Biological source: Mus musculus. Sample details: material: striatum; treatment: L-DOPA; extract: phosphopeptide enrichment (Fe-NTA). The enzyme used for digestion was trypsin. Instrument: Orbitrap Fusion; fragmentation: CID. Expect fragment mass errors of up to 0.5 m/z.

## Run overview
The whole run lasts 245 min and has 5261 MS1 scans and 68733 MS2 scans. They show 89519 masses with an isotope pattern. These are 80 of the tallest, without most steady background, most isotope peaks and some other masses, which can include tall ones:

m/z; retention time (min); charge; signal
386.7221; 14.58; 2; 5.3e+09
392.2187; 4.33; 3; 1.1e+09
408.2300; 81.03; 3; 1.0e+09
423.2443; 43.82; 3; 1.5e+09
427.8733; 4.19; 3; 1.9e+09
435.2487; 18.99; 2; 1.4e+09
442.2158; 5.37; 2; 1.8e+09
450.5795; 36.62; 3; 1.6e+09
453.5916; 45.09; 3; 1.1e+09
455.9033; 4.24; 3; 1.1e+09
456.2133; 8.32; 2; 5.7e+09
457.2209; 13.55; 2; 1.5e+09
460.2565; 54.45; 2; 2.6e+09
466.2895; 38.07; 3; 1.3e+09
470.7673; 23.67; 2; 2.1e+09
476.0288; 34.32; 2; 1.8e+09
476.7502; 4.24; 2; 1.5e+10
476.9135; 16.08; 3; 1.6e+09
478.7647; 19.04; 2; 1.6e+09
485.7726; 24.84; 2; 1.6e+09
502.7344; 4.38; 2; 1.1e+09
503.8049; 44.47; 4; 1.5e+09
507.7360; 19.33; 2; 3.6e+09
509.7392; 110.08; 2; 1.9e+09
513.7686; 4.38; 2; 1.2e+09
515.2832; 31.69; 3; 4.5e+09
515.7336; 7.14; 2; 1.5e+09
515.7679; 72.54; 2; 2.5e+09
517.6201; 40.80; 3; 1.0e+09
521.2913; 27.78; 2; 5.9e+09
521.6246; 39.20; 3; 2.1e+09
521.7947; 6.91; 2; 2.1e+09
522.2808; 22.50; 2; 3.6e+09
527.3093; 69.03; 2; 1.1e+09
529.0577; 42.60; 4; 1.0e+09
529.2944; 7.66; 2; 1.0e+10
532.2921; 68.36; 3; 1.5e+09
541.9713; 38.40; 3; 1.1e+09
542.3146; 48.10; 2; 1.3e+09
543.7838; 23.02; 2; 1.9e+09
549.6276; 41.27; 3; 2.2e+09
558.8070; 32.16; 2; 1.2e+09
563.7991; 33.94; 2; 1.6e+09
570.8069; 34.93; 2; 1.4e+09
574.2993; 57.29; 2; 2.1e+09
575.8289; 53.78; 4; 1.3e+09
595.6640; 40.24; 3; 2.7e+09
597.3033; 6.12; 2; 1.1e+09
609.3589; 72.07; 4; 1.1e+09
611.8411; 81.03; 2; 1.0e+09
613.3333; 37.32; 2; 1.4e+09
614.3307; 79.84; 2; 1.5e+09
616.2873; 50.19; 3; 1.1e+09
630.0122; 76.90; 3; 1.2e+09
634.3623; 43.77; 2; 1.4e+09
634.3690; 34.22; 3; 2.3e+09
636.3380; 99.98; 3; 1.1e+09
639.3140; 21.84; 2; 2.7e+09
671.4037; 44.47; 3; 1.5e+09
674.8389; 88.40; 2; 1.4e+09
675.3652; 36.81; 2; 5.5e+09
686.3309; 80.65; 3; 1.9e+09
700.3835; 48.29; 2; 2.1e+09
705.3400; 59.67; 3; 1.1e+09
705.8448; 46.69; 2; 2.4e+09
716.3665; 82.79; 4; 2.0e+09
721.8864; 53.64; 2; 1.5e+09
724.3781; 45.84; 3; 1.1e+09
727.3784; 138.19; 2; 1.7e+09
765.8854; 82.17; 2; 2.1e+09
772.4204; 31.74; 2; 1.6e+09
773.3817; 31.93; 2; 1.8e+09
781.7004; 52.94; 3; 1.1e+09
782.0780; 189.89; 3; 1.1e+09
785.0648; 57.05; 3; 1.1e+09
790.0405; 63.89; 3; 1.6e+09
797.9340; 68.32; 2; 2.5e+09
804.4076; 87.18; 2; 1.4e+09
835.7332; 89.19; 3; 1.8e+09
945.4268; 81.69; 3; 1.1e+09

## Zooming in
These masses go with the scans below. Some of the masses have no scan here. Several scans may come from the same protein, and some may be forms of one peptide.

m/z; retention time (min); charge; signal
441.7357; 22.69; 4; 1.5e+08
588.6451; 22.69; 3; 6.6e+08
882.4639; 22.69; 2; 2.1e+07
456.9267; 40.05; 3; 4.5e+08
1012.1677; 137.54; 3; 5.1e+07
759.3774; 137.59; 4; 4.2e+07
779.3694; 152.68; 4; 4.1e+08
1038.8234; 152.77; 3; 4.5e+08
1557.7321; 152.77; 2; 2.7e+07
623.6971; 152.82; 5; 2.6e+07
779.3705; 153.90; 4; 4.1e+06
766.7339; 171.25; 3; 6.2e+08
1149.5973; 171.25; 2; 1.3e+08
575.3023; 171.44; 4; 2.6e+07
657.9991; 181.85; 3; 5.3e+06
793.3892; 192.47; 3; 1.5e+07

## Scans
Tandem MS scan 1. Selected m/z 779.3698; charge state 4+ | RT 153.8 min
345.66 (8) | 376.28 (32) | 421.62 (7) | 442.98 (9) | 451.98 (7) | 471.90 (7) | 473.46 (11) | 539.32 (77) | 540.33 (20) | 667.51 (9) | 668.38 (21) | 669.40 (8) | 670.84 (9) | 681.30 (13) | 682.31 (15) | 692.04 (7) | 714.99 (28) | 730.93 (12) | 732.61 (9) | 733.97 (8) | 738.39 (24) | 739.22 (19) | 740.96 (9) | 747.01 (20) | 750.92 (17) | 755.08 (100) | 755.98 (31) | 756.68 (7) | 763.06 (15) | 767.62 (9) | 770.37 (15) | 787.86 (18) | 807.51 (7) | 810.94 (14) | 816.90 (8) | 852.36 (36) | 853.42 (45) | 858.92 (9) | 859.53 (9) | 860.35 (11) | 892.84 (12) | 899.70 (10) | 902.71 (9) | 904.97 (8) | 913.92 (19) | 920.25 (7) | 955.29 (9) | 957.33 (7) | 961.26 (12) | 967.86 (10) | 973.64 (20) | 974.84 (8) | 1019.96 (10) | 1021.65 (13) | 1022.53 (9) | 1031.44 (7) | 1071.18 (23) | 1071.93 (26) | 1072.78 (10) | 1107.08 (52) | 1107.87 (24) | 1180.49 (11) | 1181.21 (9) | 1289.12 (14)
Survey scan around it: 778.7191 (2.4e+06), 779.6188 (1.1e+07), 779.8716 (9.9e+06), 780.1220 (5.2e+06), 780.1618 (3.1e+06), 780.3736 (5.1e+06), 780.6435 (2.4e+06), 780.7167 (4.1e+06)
Possible sequences: {"(tmt)-DGS(ph)PDAPAT(ph)PEK(tmt)EEVAFSEYK(tmt)": "99%"}
Source protein: Microtubule-associated protein 2 (Map2, P20357)
Fragment ions:
* 376.28 = y1
* 451.98 = y5 2+
* 539.32 = y2
* 540.33 = y2 isotope
* 668.38 = y3
* 669.40 = y3 isotope
* 738.39 = y4-NH3
* 755.08 = precursor-H3PO4 4+
* 852.36 = b6
* 892.84 = b12 2+
* 1071.93 = b15 2+
* 1107.08 = b16 2+
* 1180.49 = b17 2+

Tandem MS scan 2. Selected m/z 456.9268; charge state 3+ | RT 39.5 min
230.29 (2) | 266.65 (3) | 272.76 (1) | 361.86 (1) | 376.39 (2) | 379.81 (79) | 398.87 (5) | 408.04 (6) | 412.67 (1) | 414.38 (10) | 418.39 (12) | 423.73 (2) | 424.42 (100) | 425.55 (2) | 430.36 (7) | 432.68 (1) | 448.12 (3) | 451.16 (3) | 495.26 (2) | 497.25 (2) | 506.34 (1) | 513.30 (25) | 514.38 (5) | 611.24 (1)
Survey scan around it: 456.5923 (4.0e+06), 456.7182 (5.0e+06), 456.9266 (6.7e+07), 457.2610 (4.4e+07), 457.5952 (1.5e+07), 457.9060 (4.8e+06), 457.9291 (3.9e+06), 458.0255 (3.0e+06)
Possible sequences: {"(tmt)-IST(ph)PERK(tmt)": "65%", "(tmt)-IS(ph)TPERK(tmt)": "30%"}
Source protein: Microtubule-associated protein 2 (Map2, P20357)
Fragment ions for the leading candidate:
* 266.65 = y2 2+
* 376.39 = y1
* 379.81 = y4 2+
* 424.42 = precursor-H3PO4 3+
* 430.36 = b2
* 448.12 = b6-H3PO4 2+
* 451.16 = precursor-H2O 3+
* 513.30 = b3-H3PO4

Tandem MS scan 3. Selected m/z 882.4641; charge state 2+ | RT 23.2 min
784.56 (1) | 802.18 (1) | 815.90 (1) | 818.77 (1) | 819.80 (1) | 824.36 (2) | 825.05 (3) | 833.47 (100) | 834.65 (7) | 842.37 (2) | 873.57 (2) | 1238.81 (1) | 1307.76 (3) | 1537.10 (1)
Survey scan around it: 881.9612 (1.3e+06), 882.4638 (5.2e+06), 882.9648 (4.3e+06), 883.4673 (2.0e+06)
Possible sequences: {"(tmt)-K(tmt)SEVQAHS(ph)PSR": "55%", "(tmt)-K(tmt)SEVQAHSPS(ph)R": "5%"}
Source protein: Microtubule-associated protein 2 (Map2, P20357), if the peptide is right
Fragment ions for the leading candidate:
* 833.47 = precursor-H3PO4 2+
* 1238.81 = b7
* 1307.76 = b8-H3PO4

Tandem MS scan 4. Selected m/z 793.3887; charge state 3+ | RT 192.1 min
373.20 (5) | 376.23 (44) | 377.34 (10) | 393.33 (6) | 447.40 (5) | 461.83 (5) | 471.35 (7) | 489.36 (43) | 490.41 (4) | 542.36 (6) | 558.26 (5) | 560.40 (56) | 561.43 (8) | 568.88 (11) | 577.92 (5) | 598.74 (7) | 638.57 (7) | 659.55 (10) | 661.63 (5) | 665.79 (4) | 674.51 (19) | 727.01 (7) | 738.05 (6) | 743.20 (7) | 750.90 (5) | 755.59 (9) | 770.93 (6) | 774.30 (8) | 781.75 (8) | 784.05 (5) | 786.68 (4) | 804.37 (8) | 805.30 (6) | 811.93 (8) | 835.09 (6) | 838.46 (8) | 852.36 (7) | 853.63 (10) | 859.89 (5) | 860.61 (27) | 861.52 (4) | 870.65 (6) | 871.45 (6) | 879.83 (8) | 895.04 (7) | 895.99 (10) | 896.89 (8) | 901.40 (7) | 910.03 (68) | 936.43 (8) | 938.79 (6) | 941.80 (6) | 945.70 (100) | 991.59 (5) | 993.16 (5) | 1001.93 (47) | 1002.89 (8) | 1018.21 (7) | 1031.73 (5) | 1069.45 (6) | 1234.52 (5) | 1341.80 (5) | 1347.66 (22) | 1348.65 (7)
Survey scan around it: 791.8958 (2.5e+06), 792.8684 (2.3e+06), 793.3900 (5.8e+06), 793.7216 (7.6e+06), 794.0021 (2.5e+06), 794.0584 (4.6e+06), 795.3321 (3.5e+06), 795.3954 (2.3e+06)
Possible sequences: {"(tmt)-ETS(ph)PETS(ph)LIQDEVALK(tmt)": "40%", "(tmt)-ETS(ph)PET(ph)SLIQDEVALK(tmt)": "25%", "(tmt)-ET(ph)S(ph)PETSLIQDEVALK(tmt)": "15%", "(tmt)-ET(ph)SPETS(ph)LIQDEVALK(tmt)": "5%"}
Source protein: Microtubule-associated protein 2 (Map2, P20357)
Fragment ions for the leading candidate:
* 376.23 = y1
* 377.34 = y1 isotope
* 471.35 = y2-H2O
* 489.36 = y2
* 490.41 = y2 isotope
* 560.40 = y3
* 561.43 = y3 isotope
* 568.88 = b8-H3PO4 2+
* 659.55 = y4
* 674.51 = b9 2+
* 853.63 = b5
* 860.61 = b12 2+
* 910.03 = b13 2+
* 945.70 = b14 2+
* 1001.93 = b15 2+
* 1031.73 = y7
* 1234.52 = b8
* 1347.66 = b9
* 1348.65 = b9 isotope

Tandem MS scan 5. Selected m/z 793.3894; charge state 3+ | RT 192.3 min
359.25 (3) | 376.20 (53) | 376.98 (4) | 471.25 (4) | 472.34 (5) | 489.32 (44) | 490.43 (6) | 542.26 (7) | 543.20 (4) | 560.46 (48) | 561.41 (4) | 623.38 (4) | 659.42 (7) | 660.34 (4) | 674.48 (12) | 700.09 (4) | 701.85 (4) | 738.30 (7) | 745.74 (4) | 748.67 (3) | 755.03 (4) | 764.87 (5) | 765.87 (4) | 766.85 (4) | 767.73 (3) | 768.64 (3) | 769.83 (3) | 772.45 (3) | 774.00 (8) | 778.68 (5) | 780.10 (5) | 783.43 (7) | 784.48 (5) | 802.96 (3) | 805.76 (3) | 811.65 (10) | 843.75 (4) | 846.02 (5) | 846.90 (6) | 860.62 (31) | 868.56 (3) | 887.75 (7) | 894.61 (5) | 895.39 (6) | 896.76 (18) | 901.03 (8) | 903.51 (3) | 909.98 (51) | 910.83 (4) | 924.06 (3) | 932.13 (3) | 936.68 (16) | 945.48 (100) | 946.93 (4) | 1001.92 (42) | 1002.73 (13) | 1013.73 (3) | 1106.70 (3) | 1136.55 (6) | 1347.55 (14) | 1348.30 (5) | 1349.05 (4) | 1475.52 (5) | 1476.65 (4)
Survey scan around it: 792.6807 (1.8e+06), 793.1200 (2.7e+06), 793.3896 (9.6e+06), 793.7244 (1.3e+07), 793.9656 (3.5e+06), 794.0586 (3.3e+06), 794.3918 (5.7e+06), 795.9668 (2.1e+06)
Possible sequences: {"(tmt)-ETS(ph)PETS(ph)LIQDEVALK(tmt)": "45%", "(tmt)-ETS(ph)PET(ph)SLIQDEVALK(tmt)": "30%", "(tmt)-ET(ph)S(ph)PETSLIQDEVALK(tmt)": "10%", "(tmt)-ET(ph)SPETS(ph)LIQDEVALK(tmt)": "5%"}
Source protein: Microtubule-associated protein 2 (Map2, P20357)
Fragment ions for the leading candidate:
* 376.20 = y1
* 472.34 = y2-NH3
* 489.32 = y2
* 490.43 = y2 isotope
* 560.46 = y3
* 561.41 = y3 isotope
* 659.42 = y4
* 674.48 = b9 2+
* 738.30 = b10 2+
* 811.65 = b12-H3PO4 2+
* 860.62 = b12 2+
* 896.76 = b14-H3PO4 2+
* 903.51 = y6
* 909.98 = b13 2+
* 936.68 = b14-H2O 2+
* 945.48 = b14 2+
* 1001.92 = b15 2+
* 1136.55 = b8-H3PO4
* 1347.55 = b9
* 1475.52 = b10
* 1476.65 = b10 isotope

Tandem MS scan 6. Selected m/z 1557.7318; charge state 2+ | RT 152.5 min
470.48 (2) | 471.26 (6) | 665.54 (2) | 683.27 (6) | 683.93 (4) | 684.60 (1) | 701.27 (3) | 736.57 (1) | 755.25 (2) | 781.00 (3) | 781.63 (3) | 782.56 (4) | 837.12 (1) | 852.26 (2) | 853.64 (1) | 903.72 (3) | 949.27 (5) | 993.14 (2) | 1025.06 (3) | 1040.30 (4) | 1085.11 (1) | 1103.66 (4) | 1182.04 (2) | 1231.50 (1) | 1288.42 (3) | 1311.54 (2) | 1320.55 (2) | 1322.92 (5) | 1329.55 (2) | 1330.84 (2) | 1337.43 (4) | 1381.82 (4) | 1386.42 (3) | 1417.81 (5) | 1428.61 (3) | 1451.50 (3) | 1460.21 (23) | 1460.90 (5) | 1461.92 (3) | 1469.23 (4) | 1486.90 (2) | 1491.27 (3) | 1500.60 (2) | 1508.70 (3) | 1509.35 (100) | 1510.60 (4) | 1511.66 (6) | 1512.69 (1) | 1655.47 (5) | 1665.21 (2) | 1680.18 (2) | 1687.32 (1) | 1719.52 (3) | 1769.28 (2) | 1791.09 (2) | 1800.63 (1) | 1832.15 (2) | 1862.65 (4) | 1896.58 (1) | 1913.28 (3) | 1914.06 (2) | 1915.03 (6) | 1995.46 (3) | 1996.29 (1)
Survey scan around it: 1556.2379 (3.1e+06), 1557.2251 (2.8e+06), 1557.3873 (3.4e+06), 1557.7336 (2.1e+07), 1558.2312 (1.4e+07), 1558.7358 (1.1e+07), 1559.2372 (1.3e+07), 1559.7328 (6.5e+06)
Possible sequences: {"(tmt)-DGS(ph)PDAPAT(ph)PEK(tmt)EEVAFSEYK(tmt)": "90%"}
Source protein: Microtubule-associated protein 2 (Map2, P20357)
Fragment ions:
* 471.26 = b3-H3PO4
* 683.27 = b5-H3PO4
* 949.27 = b7
* 1103.66 = b9-H3PO4
* 1329.55 = b11-H3PO4

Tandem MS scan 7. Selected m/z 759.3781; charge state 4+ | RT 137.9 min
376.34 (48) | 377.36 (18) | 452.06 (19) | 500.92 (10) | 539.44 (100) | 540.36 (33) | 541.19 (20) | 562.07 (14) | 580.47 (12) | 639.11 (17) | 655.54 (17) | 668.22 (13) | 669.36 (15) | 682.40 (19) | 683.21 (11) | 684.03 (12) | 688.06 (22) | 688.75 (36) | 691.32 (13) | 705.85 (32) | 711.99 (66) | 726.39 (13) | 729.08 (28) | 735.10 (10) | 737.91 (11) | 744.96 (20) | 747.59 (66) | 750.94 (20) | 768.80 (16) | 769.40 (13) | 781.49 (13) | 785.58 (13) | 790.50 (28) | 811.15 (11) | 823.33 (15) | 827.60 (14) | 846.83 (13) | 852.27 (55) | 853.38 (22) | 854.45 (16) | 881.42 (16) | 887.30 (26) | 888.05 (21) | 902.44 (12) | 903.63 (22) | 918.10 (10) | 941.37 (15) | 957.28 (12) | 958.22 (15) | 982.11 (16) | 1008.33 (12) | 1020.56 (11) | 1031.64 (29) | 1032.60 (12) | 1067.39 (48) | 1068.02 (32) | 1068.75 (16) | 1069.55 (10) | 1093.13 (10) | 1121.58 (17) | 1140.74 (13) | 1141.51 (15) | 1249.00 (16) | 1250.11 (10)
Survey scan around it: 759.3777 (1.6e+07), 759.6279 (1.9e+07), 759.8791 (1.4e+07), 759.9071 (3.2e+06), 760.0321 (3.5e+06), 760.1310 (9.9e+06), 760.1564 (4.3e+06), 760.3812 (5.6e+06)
Relative to scan 1, the neutral mass is about 79.97 Da lighter. The peaks in common include that scan's b6, y1 and y2. Moved by the same mass, divided by the ion's charge: scan 1's b15 2+ to 1031.64, b16 2+ to 1067.39, b17 2+ to 1140.74.
Possible sequences: {"(tmt)-DGS(ph)PDAPATPEK(tmt)EEVAFSEYK(tmt)": "99%"}
Source protein: Microtubule-associated protein 2 (Map2, P20357)
Fragment ions:
* 376.34 = y1
* 539.44 = y2
* 540.36 = y2 isotope
* 735.10 = precursor-H3PO4 4+
* 781.49 = b5
* 852.27 = b6
* 853.38 = b6 isotope
* 902.44 = y5
* 982.11 = b14 2+
* 1008.33 = y13 2+
* 1020.56 = b8
* 1031.64 = b15 2+
* 1067.39 = b16 2+
* 1121.58 = b9
* 1140.74 = b17 2+
* 1249.00 = b19 2+

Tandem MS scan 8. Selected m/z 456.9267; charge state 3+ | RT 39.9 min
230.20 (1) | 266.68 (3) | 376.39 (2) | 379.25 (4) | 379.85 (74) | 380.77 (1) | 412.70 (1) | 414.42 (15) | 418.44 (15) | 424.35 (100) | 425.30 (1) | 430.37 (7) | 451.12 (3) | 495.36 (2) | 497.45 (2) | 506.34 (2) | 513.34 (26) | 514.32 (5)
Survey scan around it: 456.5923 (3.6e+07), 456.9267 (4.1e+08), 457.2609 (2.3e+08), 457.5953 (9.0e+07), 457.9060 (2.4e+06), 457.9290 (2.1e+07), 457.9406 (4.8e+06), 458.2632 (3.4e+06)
Possible sequences: {"(tmt)-IST(ph)PERK(tmt)": "70%", "(tmt)-IS(ph)TPERK(tmt)": "25%"}
Source protein: Microtubule-associated protein 2 (Map2, P20357)
Fragment ions for the leading candidate:
* 266.68 = y2 2+
* 379.85 = y4 2+
* 424.35 = precursor-H3PO4 3+
* 430.37 = b2
* 451.12 = precursor-H2O 3+
* 497.45 = b6 2+
* 513.34 = b3-H3PO4

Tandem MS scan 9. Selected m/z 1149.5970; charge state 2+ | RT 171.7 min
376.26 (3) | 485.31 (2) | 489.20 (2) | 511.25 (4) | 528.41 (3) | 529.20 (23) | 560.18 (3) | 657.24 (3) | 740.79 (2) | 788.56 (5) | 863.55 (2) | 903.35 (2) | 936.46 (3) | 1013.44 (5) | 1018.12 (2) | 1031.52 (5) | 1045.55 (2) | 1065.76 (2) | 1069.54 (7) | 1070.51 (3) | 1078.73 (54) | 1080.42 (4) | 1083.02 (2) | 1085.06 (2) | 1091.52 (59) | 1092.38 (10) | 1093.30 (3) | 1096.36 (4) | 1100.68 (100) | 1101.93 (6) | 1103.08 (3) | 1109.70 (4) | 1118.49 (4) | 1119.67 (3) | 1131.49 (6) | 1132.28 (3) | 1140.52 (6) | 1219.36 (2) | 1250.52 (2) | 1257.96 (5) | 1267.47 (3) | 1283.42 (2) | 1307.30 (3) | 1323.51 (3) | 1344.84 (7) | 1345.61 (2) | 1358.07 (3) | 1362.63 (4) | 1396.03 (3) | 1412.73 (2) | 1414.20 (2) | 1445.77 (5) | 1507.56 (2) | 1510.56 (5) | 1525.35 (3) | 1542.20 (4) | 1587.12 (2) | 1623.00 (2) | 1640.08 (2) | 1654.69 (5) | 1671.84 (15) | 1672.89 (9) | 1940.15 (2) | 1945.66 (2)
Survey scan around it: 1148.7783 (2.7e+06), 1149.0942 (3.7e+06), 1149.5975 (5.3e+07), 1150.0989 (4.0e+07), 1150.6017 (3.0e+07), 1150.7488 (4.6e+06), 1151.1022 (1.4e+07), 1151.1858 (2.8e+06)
Possible sequences: {"(tmt)-ETS(ph)PETSLIQDEVALK(tmt)": "90%", "(tmt)-ET(ph)SPETSLIQDEVALK(tmt)": "10%"}
Source protein: Microtubule-associated protein 2 (Map2, P20357)
Fragment ions for the leading candidate:
* 376.26 = y1
* 489.20 = y2
* 529.20 = b3-H3PO4
* 560.18 = y3
* 788.56 = y5
* 903.35 = y6
* 936.46 = b6-H2O
* 1031.52 = y7
* 1100.68 = precursor-H3PO4 2+
* 1140.52 = precursor-H2O 2+
* 1267.47 = b9
* 1344.84 = y10
* 1412.73 = b11-H3PO4
* 1445.77 = y11
* 1510.56 = b11
* 1671.84 = y13
* 1672.89 = y13 isotope

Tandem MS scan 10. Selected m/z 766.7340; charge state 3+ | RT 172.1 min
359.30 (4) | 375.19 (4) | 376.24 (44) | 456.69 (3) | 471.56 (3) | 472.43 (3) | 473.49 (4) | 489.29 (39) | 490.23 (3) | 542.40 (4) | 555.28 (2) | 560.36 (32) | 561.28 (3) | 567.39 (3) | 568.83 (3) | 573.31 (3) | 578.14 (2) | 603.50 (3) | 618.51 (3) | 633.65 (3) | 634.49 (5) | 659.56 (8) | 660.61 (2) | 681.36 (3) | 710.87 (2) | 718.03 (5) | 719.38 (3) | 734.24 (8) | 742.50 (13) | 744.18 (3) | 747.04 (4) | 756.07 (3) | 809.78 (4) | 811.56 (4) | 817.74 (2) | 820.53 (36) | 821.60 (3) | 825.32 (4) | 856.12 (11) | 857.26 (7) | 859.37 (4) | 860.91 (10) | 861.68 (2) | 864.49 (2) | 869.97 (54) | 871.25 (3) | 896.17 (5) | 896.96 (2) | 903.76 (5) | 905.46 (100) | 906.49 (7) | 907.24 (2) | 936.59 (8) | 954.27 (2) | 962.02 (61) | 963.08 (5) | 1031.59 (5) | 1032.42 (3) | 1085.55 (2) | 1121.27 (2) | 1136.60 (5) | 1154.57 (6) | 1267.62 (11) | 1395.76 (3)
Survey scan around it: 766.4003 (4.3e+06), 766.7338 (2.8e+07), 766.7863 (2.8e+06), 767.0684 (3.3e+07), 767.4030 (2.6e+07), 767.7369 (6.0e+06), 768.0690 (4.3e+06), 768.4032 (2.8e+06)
Same neutral mass as scan 9, in a different charge state and at about the same time. The peaks in common include that scan's b9, y1, y2, y3 and y7.
Possible sequences: {"(tmt)-ETS(ph)PETSLIQDEVALK(tmt)": "80%", "(tmt)-ET(ph)SPETSLIQDEVALK(tmt)": "10%", "(tmt)-ETSPET(ph)SLIQDEVALK(tmt)": "5%"}
Source protein: Microtubule-associated protein 2 (Map2, P20357)
Fragment ions for the leading candidate:
* 376.24 = y1
* 489.29 = y2
* 490.23 = y2 isotope
* 542.40 = y3-H2O
* 560.36 = y3
* 561.28 = y3 isotope
* 634.49 = b9 2+
* 659.56 = y4
* 660.61 = y4 isotope
* 734.24 = precursor-H3PO4 3+
* 820.53 = b12 2+
* 825.32 = a5
* 860.91 = b13-H2O 2+
* 869.97 = b13 2+
* 905.46 = b14 2+
* 962.02 = b15 2+
* 1031.59 = y7
* 1032.42 = y7 isotope
* 1154.57 = b8
* 1267.62 = b9
* 1395.76 = b10

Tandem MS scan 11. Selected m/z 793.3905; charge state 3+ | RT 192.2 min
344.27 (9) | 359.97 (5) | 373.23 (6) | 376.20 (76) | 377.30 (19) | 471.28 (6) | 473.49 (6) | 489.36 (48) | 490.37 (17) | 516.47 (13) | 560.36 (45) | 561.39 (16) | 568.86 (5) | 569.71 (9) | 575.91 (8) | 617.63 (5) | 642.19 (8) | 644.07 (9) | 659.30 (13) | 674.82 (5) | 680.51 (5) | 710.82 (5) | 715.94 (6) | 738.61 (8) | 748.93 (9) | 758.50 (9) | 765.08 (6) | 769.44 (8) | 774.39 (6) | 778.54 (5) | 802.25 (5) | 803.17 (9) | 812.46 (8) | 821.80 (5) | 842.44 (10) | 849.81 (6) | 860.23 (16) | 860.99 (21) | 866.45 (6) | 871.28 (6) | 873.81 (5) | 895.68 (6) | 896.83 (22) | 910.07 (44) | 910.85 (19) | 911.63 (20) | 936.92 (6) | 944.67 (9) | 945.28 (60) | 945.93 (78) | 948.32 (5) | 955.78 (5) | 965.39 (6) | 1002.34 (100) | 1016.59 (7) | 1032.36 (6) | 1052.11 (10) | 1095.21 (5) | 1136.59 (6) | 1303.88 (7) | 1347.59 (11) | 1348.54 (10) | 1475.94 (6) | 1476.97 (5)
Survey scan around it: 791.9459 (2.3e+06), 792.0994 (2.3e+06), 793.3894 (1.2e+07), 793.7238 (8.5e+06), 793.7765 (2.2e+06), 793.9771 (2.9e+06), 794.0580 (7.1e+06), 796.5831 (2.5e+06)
Possible sequences: {"(tmt)-ETS(ph)PETS(ph)LIQDEVALK(tmt)": "35%", "(tmt)-ETS(ph)PET(ph)SLIQDEVALK(tmt)": "30%", "(tmt)-ET(ph)S(ph)PETSLIQDEVALK(tmt)": "20%", "(tmt)-ETSPET(ph)S(ph)LIQDEVALK(tmt)": "5%"}
Source protein: Microtubule-associated protein 2 (Map2, P20357)
Fragment ions for the leading candidate:
* 376.20 = y1
* 377.30 = y1 isotope
* 471.28 = y2-H2O
* 489.36 = y2
* 490.37 = y2 isotope
* 516.47 = y7 2+
* 560.36 = y3
* 561.39 = y3 isotope
* 568.86 = b8-H3PO4 2+
* 617.63 = b8 2+
* 659.30 = y4
* 860.23 = b12 2+
* 860.99 = b13-H3PO4 2+
* 896.83 = b14-H3PO4 2+
* 910.07 = b13 2+
* 945.28 = b14 2+
* 1002.34 = b15 2+
* 1136.59 = b8-H3PO4
* 1347.59 = b9
* 1348.54 = b9 isotope

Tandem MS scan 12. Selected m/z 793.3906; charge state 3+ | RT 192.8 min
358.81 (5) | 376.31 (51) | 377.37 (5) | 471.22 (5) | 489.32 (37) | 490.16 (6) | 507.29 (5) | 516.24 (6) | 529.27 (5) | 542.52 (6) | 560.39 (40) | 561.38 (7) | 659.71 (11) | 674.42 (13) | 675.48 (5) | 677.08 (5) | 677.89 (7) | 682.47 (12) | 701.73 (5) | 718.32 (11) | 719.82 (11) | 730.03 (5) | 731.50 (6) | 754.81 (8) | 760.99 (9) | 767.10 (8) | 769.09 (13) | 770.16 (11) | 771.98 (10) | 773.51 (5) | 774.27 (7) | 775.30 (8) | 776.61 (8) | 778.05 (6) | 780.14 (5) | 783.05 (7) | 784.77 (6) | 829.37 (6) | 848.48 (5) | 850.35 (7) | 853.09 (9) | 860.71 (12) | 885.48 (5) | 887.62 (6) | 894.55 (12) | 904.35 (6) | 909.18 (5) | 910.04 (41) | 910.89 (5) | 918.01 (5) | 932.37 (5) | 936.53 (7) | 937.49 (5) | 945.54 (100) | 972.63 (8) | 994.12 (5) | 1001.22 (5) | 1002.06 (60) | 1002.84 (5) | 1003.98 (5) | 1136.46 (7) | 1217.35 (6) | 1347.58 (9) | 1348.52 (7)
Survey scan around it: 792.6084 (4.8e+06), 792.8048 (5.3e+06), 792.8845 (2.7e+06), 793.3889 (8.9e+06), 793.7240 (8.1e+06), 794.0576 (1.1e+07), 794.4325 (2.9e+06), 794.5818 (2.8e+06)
Compared with scan 9, this peptide measures about 79.97 Da heavier. Shared peaks include scan 9's y1, y2 and y3. Moved by the same mass: scan 9's b9 to 1347.58.
Possible sequences: {"(tmt)-ETS(ph)PETS(ph)LIQDEVALK(tmt)": "55%", "(tmt)-ETS(ph)PET(ph)SLIQDEVALK(tmt)": "25%", "(tmt)-ETSPET(ph)S(ph)LIQDEVALK(tmt)": "10%", "(tmt)-ET(ph)SPETS(ph)LIQDEVALK(tmt)": "5%"}
Source protein: Microtubule-associated protein 2 (Map2, P20357)
Fragment ions for the leading candidate:
* 376.31 = y1
* 377.37 = y1 isotope
* 489.32 = y2
* 490.16 = y2 isotope
* 529.27 = b3-H3PO4
* 560.39 = y3
* 561.38 = y3 isotope
* 674.42 = b9 2+
* 760.99 = precursor-H3PO4 3+
* 860.71 = b12 2+ or b13-H3PO4 2+
* 885.48 = y6-H2O
* 910.04 = b13 2+
* 945.54 = b14 2+
* 1002.06 = b15 2+
* 1136.46 = b8-H3PO4
* 1347.58 = b9
* 1348.52 = b9 isotope

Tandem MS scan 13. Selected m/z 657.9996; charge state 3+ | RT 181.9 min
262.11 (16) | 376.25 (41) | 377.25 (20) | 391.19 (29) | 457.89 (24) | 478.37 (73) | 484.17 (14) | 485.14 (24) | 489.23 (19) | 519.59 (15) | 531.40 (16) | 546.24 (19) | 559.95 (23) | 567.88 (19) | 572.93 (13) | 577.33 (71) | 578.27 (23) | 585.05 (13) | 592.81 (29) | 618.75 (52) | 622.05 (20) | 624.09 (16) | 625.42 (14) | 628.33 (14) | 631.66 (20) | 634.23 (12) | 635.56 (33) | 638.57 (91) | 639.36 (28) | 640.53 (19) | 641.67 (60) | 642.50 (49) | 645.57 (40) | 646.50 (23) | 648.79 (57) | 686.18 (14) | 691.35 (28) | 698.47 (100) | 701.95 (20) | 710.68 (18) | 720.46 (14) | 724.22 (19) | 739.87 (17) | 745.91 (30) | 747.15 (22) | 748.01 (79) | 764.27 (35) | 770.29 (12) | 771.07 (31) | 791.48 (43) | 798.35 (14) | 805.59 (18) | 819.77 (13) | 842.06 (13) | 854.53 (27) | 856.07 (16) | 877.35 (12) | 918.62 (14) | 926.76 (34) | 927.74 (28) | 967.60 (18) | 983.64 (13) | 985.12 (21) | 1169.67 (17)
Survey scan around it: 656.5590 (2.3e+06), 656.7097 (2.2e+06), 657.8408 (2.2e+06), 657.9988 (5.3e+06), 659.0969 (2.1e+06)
Possible sequences: {"(tmt)-SDT(ph)LQISDLLVSESR": "75%", "(tmt)-S(ph)DTLQISDLLVSESR": "15%", "(tmt)-SDTLQIS(ph)DLLVSESR": "10%"}
Source protein: Microtubule-associated protein 2 (Map2, P20357)
Fragment ions for the leading candidate:
* 262.11 = y2
* 391.19 = y3
* 478.37 = y4
* 559.95 = y10 2+
* 577.33 = y5
* 578.27 = y5 isotope
* 592.81 = b9-H3PO4 2+
* 624.09 = y11 2+
* 625.42 = precursor-H3PO4 3+
* 628.33 = b4-H3PO4
* 641.67 = b9 2+
* 698.47 = b10 2+
* 748.01 = b11 2+
* 771.07 = y13 2+
* 791.48 = b12 2+
* 854.53 = b5
* 856.07 = b13 2+
* 918.62 = y8
* 967.60 = b6
* 1169.67 = b8

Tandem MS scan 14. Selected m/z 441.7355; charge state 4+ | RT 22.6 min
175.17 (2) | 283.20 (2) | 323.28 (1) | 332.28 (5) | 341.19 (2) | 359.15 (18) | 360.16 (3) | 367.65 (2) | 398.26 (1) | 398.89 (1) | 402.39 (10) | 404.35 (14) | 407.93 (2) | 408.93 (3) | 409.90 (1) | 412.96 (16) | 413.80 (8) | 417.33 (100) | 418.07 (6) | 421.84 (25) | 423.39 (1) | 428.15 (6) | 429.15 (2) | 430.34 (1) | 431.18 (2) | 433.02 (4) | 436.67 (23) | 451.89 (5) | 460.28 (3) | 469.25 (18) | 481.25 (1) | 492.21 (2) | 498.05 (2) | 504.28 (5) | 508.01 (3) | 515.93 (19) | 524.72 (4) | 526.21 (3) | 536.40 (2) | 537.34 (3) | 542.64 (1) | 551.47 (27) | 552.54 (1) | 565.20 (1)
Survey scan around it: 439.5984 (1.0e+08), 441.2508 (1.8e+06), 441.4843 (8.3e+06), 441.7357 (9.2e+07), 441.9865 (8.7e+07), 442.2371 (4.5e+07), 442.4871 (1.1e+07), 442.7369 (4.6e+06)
Possible sequences: {"(tmt)-K(tmt)SEVQAHS(ph)PSR": "95%"}
Source protein: Microtubule-associated protein 2 (Map2, P20357)
Fragment ions:
* 175.17 = y1
* 283.20 = y5-H3PO4 2+
* 332.28 = y5 2+
* 359.15 = y3
* 360.16 = y3 isotope
* 367.65 = y6 2+
* 402.39 = b3 2+
* 417.33 = precursor-H3PO4 4+
* 428.15 = y4-H3PO4
* 429.15 = y4-H3PO4 isotope
* 469.25 = b8 3+ or b9-H3PO4 3+
* 515.93 = b5 2+
* 526.21 = y4
* 551.47 = b6 2+

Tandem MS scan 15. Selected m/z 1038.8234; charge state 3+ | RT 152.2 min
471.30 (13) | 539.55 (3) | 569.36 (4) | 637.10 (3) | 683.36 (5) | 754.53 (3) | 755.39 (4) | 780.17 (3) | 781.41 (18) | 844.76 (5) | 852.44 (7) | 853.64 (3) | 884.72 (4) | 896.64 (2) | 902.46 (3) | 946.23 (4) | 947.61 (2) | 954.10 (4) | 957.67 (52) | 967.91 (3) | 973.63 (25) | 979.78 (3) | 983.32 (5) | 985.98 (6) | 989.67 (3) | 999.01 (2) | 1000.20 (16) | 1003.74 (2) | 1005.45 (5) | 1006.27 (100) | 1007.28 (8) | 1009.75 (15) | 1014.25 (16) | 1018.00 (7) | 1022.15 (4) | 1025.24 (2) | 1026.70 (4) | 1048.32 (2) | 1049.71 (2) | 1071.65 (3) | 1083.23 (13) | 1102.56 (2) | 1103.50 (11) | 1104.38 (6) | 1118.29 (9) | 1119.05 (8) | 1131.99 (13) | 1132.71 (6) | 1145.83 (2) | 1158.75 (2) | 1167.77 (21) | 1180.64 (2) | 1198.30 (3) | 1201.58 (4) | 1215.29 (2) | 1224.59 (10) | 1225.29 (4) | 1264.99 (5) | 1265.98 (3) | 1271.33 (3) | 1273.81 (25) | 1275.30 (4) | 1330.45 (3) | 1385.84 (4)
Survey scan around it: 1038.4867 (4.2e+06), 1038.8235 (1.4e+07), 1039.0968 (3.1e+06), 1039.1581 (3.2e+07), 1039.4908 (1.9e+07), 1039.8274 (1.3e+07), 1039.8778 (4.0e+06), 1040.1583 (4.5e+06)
Same neutral mass as scan 1, in a different charge state, but 2 min earlier. The peaks in common include that scan's b6, b15 2+, b17 2+ and y2.
Possible sequences: {"(tmt)-DGS(ph)PDAPAT(ph)PEK(tmt)EEVAFSEYK(tmt)": "99%"}
Source protein: Microtubule-associated protein 2 (Map2, P20357)
Fragment ions:
* 471.30 = b3-H3PO4
* 539.55 = y2
* 569.36 = b3
* 683.36 = b5-H3PO4
* 754.53 = b6-H3PO4
* 781.41 = b5
* 852.44 = b6
* 853.64 = b6 isotope
* 902.46 = y5
* 957.67 = b13 2+ or y12 2+
* 973.63 = y6
* 1006.27 = precursor-H3PO4 3+
* 1022.15 = b14 2+
* 1048.32 = y13 2+
* 1071.65 = b15 2+
* 1083.23 = y15-H3PO4 2+
* 1103.50 = b9-H3PO4
* 1104.38 = b9-H3PO4 isotope
* 1131.99 = b17-H3PO4 2+ or y15 2+
* 1167.77 = y16 2+
* 1180.64 = b17 2+
* 1273.81 = y18 2+
* 1385.84 = y20 2+

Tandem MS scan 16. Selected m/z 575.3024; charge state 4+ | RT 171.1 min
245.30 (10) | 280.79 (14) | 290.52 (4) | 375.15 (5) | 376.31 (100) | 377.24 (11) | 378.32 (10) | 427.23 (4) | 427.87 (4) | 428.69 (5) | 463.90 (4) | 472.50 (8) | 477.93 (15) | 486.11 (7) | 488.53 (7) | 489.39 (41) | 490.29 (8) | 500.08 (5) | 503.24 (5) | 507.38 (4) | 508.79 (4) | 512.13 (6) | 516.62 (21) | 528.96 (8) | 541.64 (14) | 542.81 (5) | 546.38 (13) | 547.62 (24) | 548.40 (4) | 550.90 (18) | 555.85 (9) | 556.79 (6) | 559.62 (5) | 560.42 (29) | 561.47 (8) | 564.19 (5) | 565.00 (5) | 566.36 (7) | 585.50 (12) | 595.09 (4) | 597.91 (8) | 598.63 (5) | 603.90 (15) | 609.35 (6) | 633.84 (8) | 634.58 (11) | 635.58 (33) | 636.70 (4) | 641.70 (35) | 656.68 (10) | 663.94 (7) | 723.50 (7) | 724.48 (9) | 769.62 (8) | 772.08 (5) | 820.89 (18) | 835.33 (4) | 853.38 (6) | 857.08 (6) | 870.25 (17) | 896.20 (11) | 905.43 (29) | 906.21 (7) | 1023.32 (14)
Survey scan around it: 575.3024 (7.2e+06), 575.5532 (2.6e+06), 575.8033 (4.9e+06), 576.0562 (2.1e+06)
The same neutral mass as scan 9, at another charge. Shared peaks include scan 9's y1, y2 and y3.
Possible sequences: {"(tmt)-ETS(ph)PETSLIQDEVALK(tmt)": "75%", "(tmt)-ET(ph)SPETSLIQDEVALK(tmt)": "10%"}
Source protein: Microtubule-associated protein 2 (Map2, P20357)
Fragment ions for the leading candidate:
* 245.30 = y2 2+
* 280.79 = y3 2+
* 376.31 = y1
* 377.24 = y1 isotope
* 472.50 = y2-NH3 or b7-H3PO4 2+
* 477.93 = b6 2+
* 489.39 = y2
* 490.29 = y2 isotope
* 516.62 = y7 2+
* 528.96 = b8-H3PO4 2+
* 550.90 = precursor-H3PO4 4+
* 560.42 = y3
* 561.47 = y3 isotope
* 585.50 = b9-H3PO4 2+
* 609.35 = b3-H2O
* 634.58 = b9 2+
* 723.50 = y11 2+
* 724.48 = b4
* 835.33 = b5-H2O
* 853.38 = b5
* 870.25 = b13 2+
* 905.43 = b14 2+
* 1023.32 = b7-H2O

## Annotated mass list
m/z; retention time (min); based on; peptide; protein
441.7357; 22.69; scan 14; (tmt)-K(tmt)SEVQAHS(ph)PSR; Map2
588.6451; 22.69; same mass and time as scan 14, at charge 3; (tmt)-K(tmt)SEVQAHS(ph)PSR; Map2
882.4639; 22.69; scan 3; (tmt)-K(tmt)SEVQAHS(ph)PSR (uncertain); Map2, if the peptide is right
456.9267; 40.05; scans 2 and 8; (tmt)-IST(ph)PERK(tmt) (site uncertain); Map2
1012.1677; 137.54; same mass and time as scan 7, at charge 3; (tmt)-DGS(ph)PDAPATPEK(tmt)EEVAFSEYK(tmt); Map2
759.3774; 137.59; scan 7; (tmt)-DGS(ph)PDAPATPEK(tmt)EEVAFSEYK(tmt); Map2
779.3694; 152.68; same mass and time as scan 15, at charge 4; (tmt)-DGS(ph)PDAPAT(ph)PEK(tmt)EEVAFSEYK(tmt); Map2
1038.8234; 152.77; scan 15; (tmt)-DGS(ph)PDAPAT(ph)PEK(tmt)EEVAFSEYK(tmt); Map2
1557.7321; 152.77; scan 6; (tmt)-DGS(ph)PDAPAT(ph)PEK(tmt)EEVAFSEYK(tmt); Map2
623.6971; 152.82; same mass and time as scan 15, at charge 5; (tmt)-DGS(ph)PDAPAT(ph)PEK(tmt)EEVAFSEYK(tmt); Map2
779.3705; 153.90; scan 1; (tmt)-DGS(ph)PDAPAT(ph)PEK(tmt)EEVAFSEYK(tmt); Map2
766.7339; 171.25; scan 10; (tmt)-ETS(ph)PETSLIQDEVALK(tmt) (site uncertain); Map2
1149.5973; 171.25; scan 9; (tmt)-ETS(ph)PETSLIQDEVALK(tmt) (site uncertain); Map2
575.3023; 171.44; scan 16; (tmt)-ETS(ph)PETSLIQDEVALK(tmt) (site uncertain); Map2
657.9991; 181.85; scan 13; (tmt)-SDT(ph)LQISDLLVSESR (site uncertain); Map2
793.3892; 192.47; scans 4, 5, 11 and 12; (tmt)-ETS(ph)PETS(ph)LIQDEVALK(tmt) (site uncertain); Map2

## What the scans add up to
- Scans 1, 2, 4, 5, 6, 7, 8, 9, 10, 11, 12, 13, 14, 15 and 16: 5 peptides of Microtubule-associated protein 2 (Map2, P20357). These scans cover residues 1159-1174, 1258-1272, 1350-1370, 1443-1449 and 1478-1488 of its 1828 residues. Scan 3 may belong here too.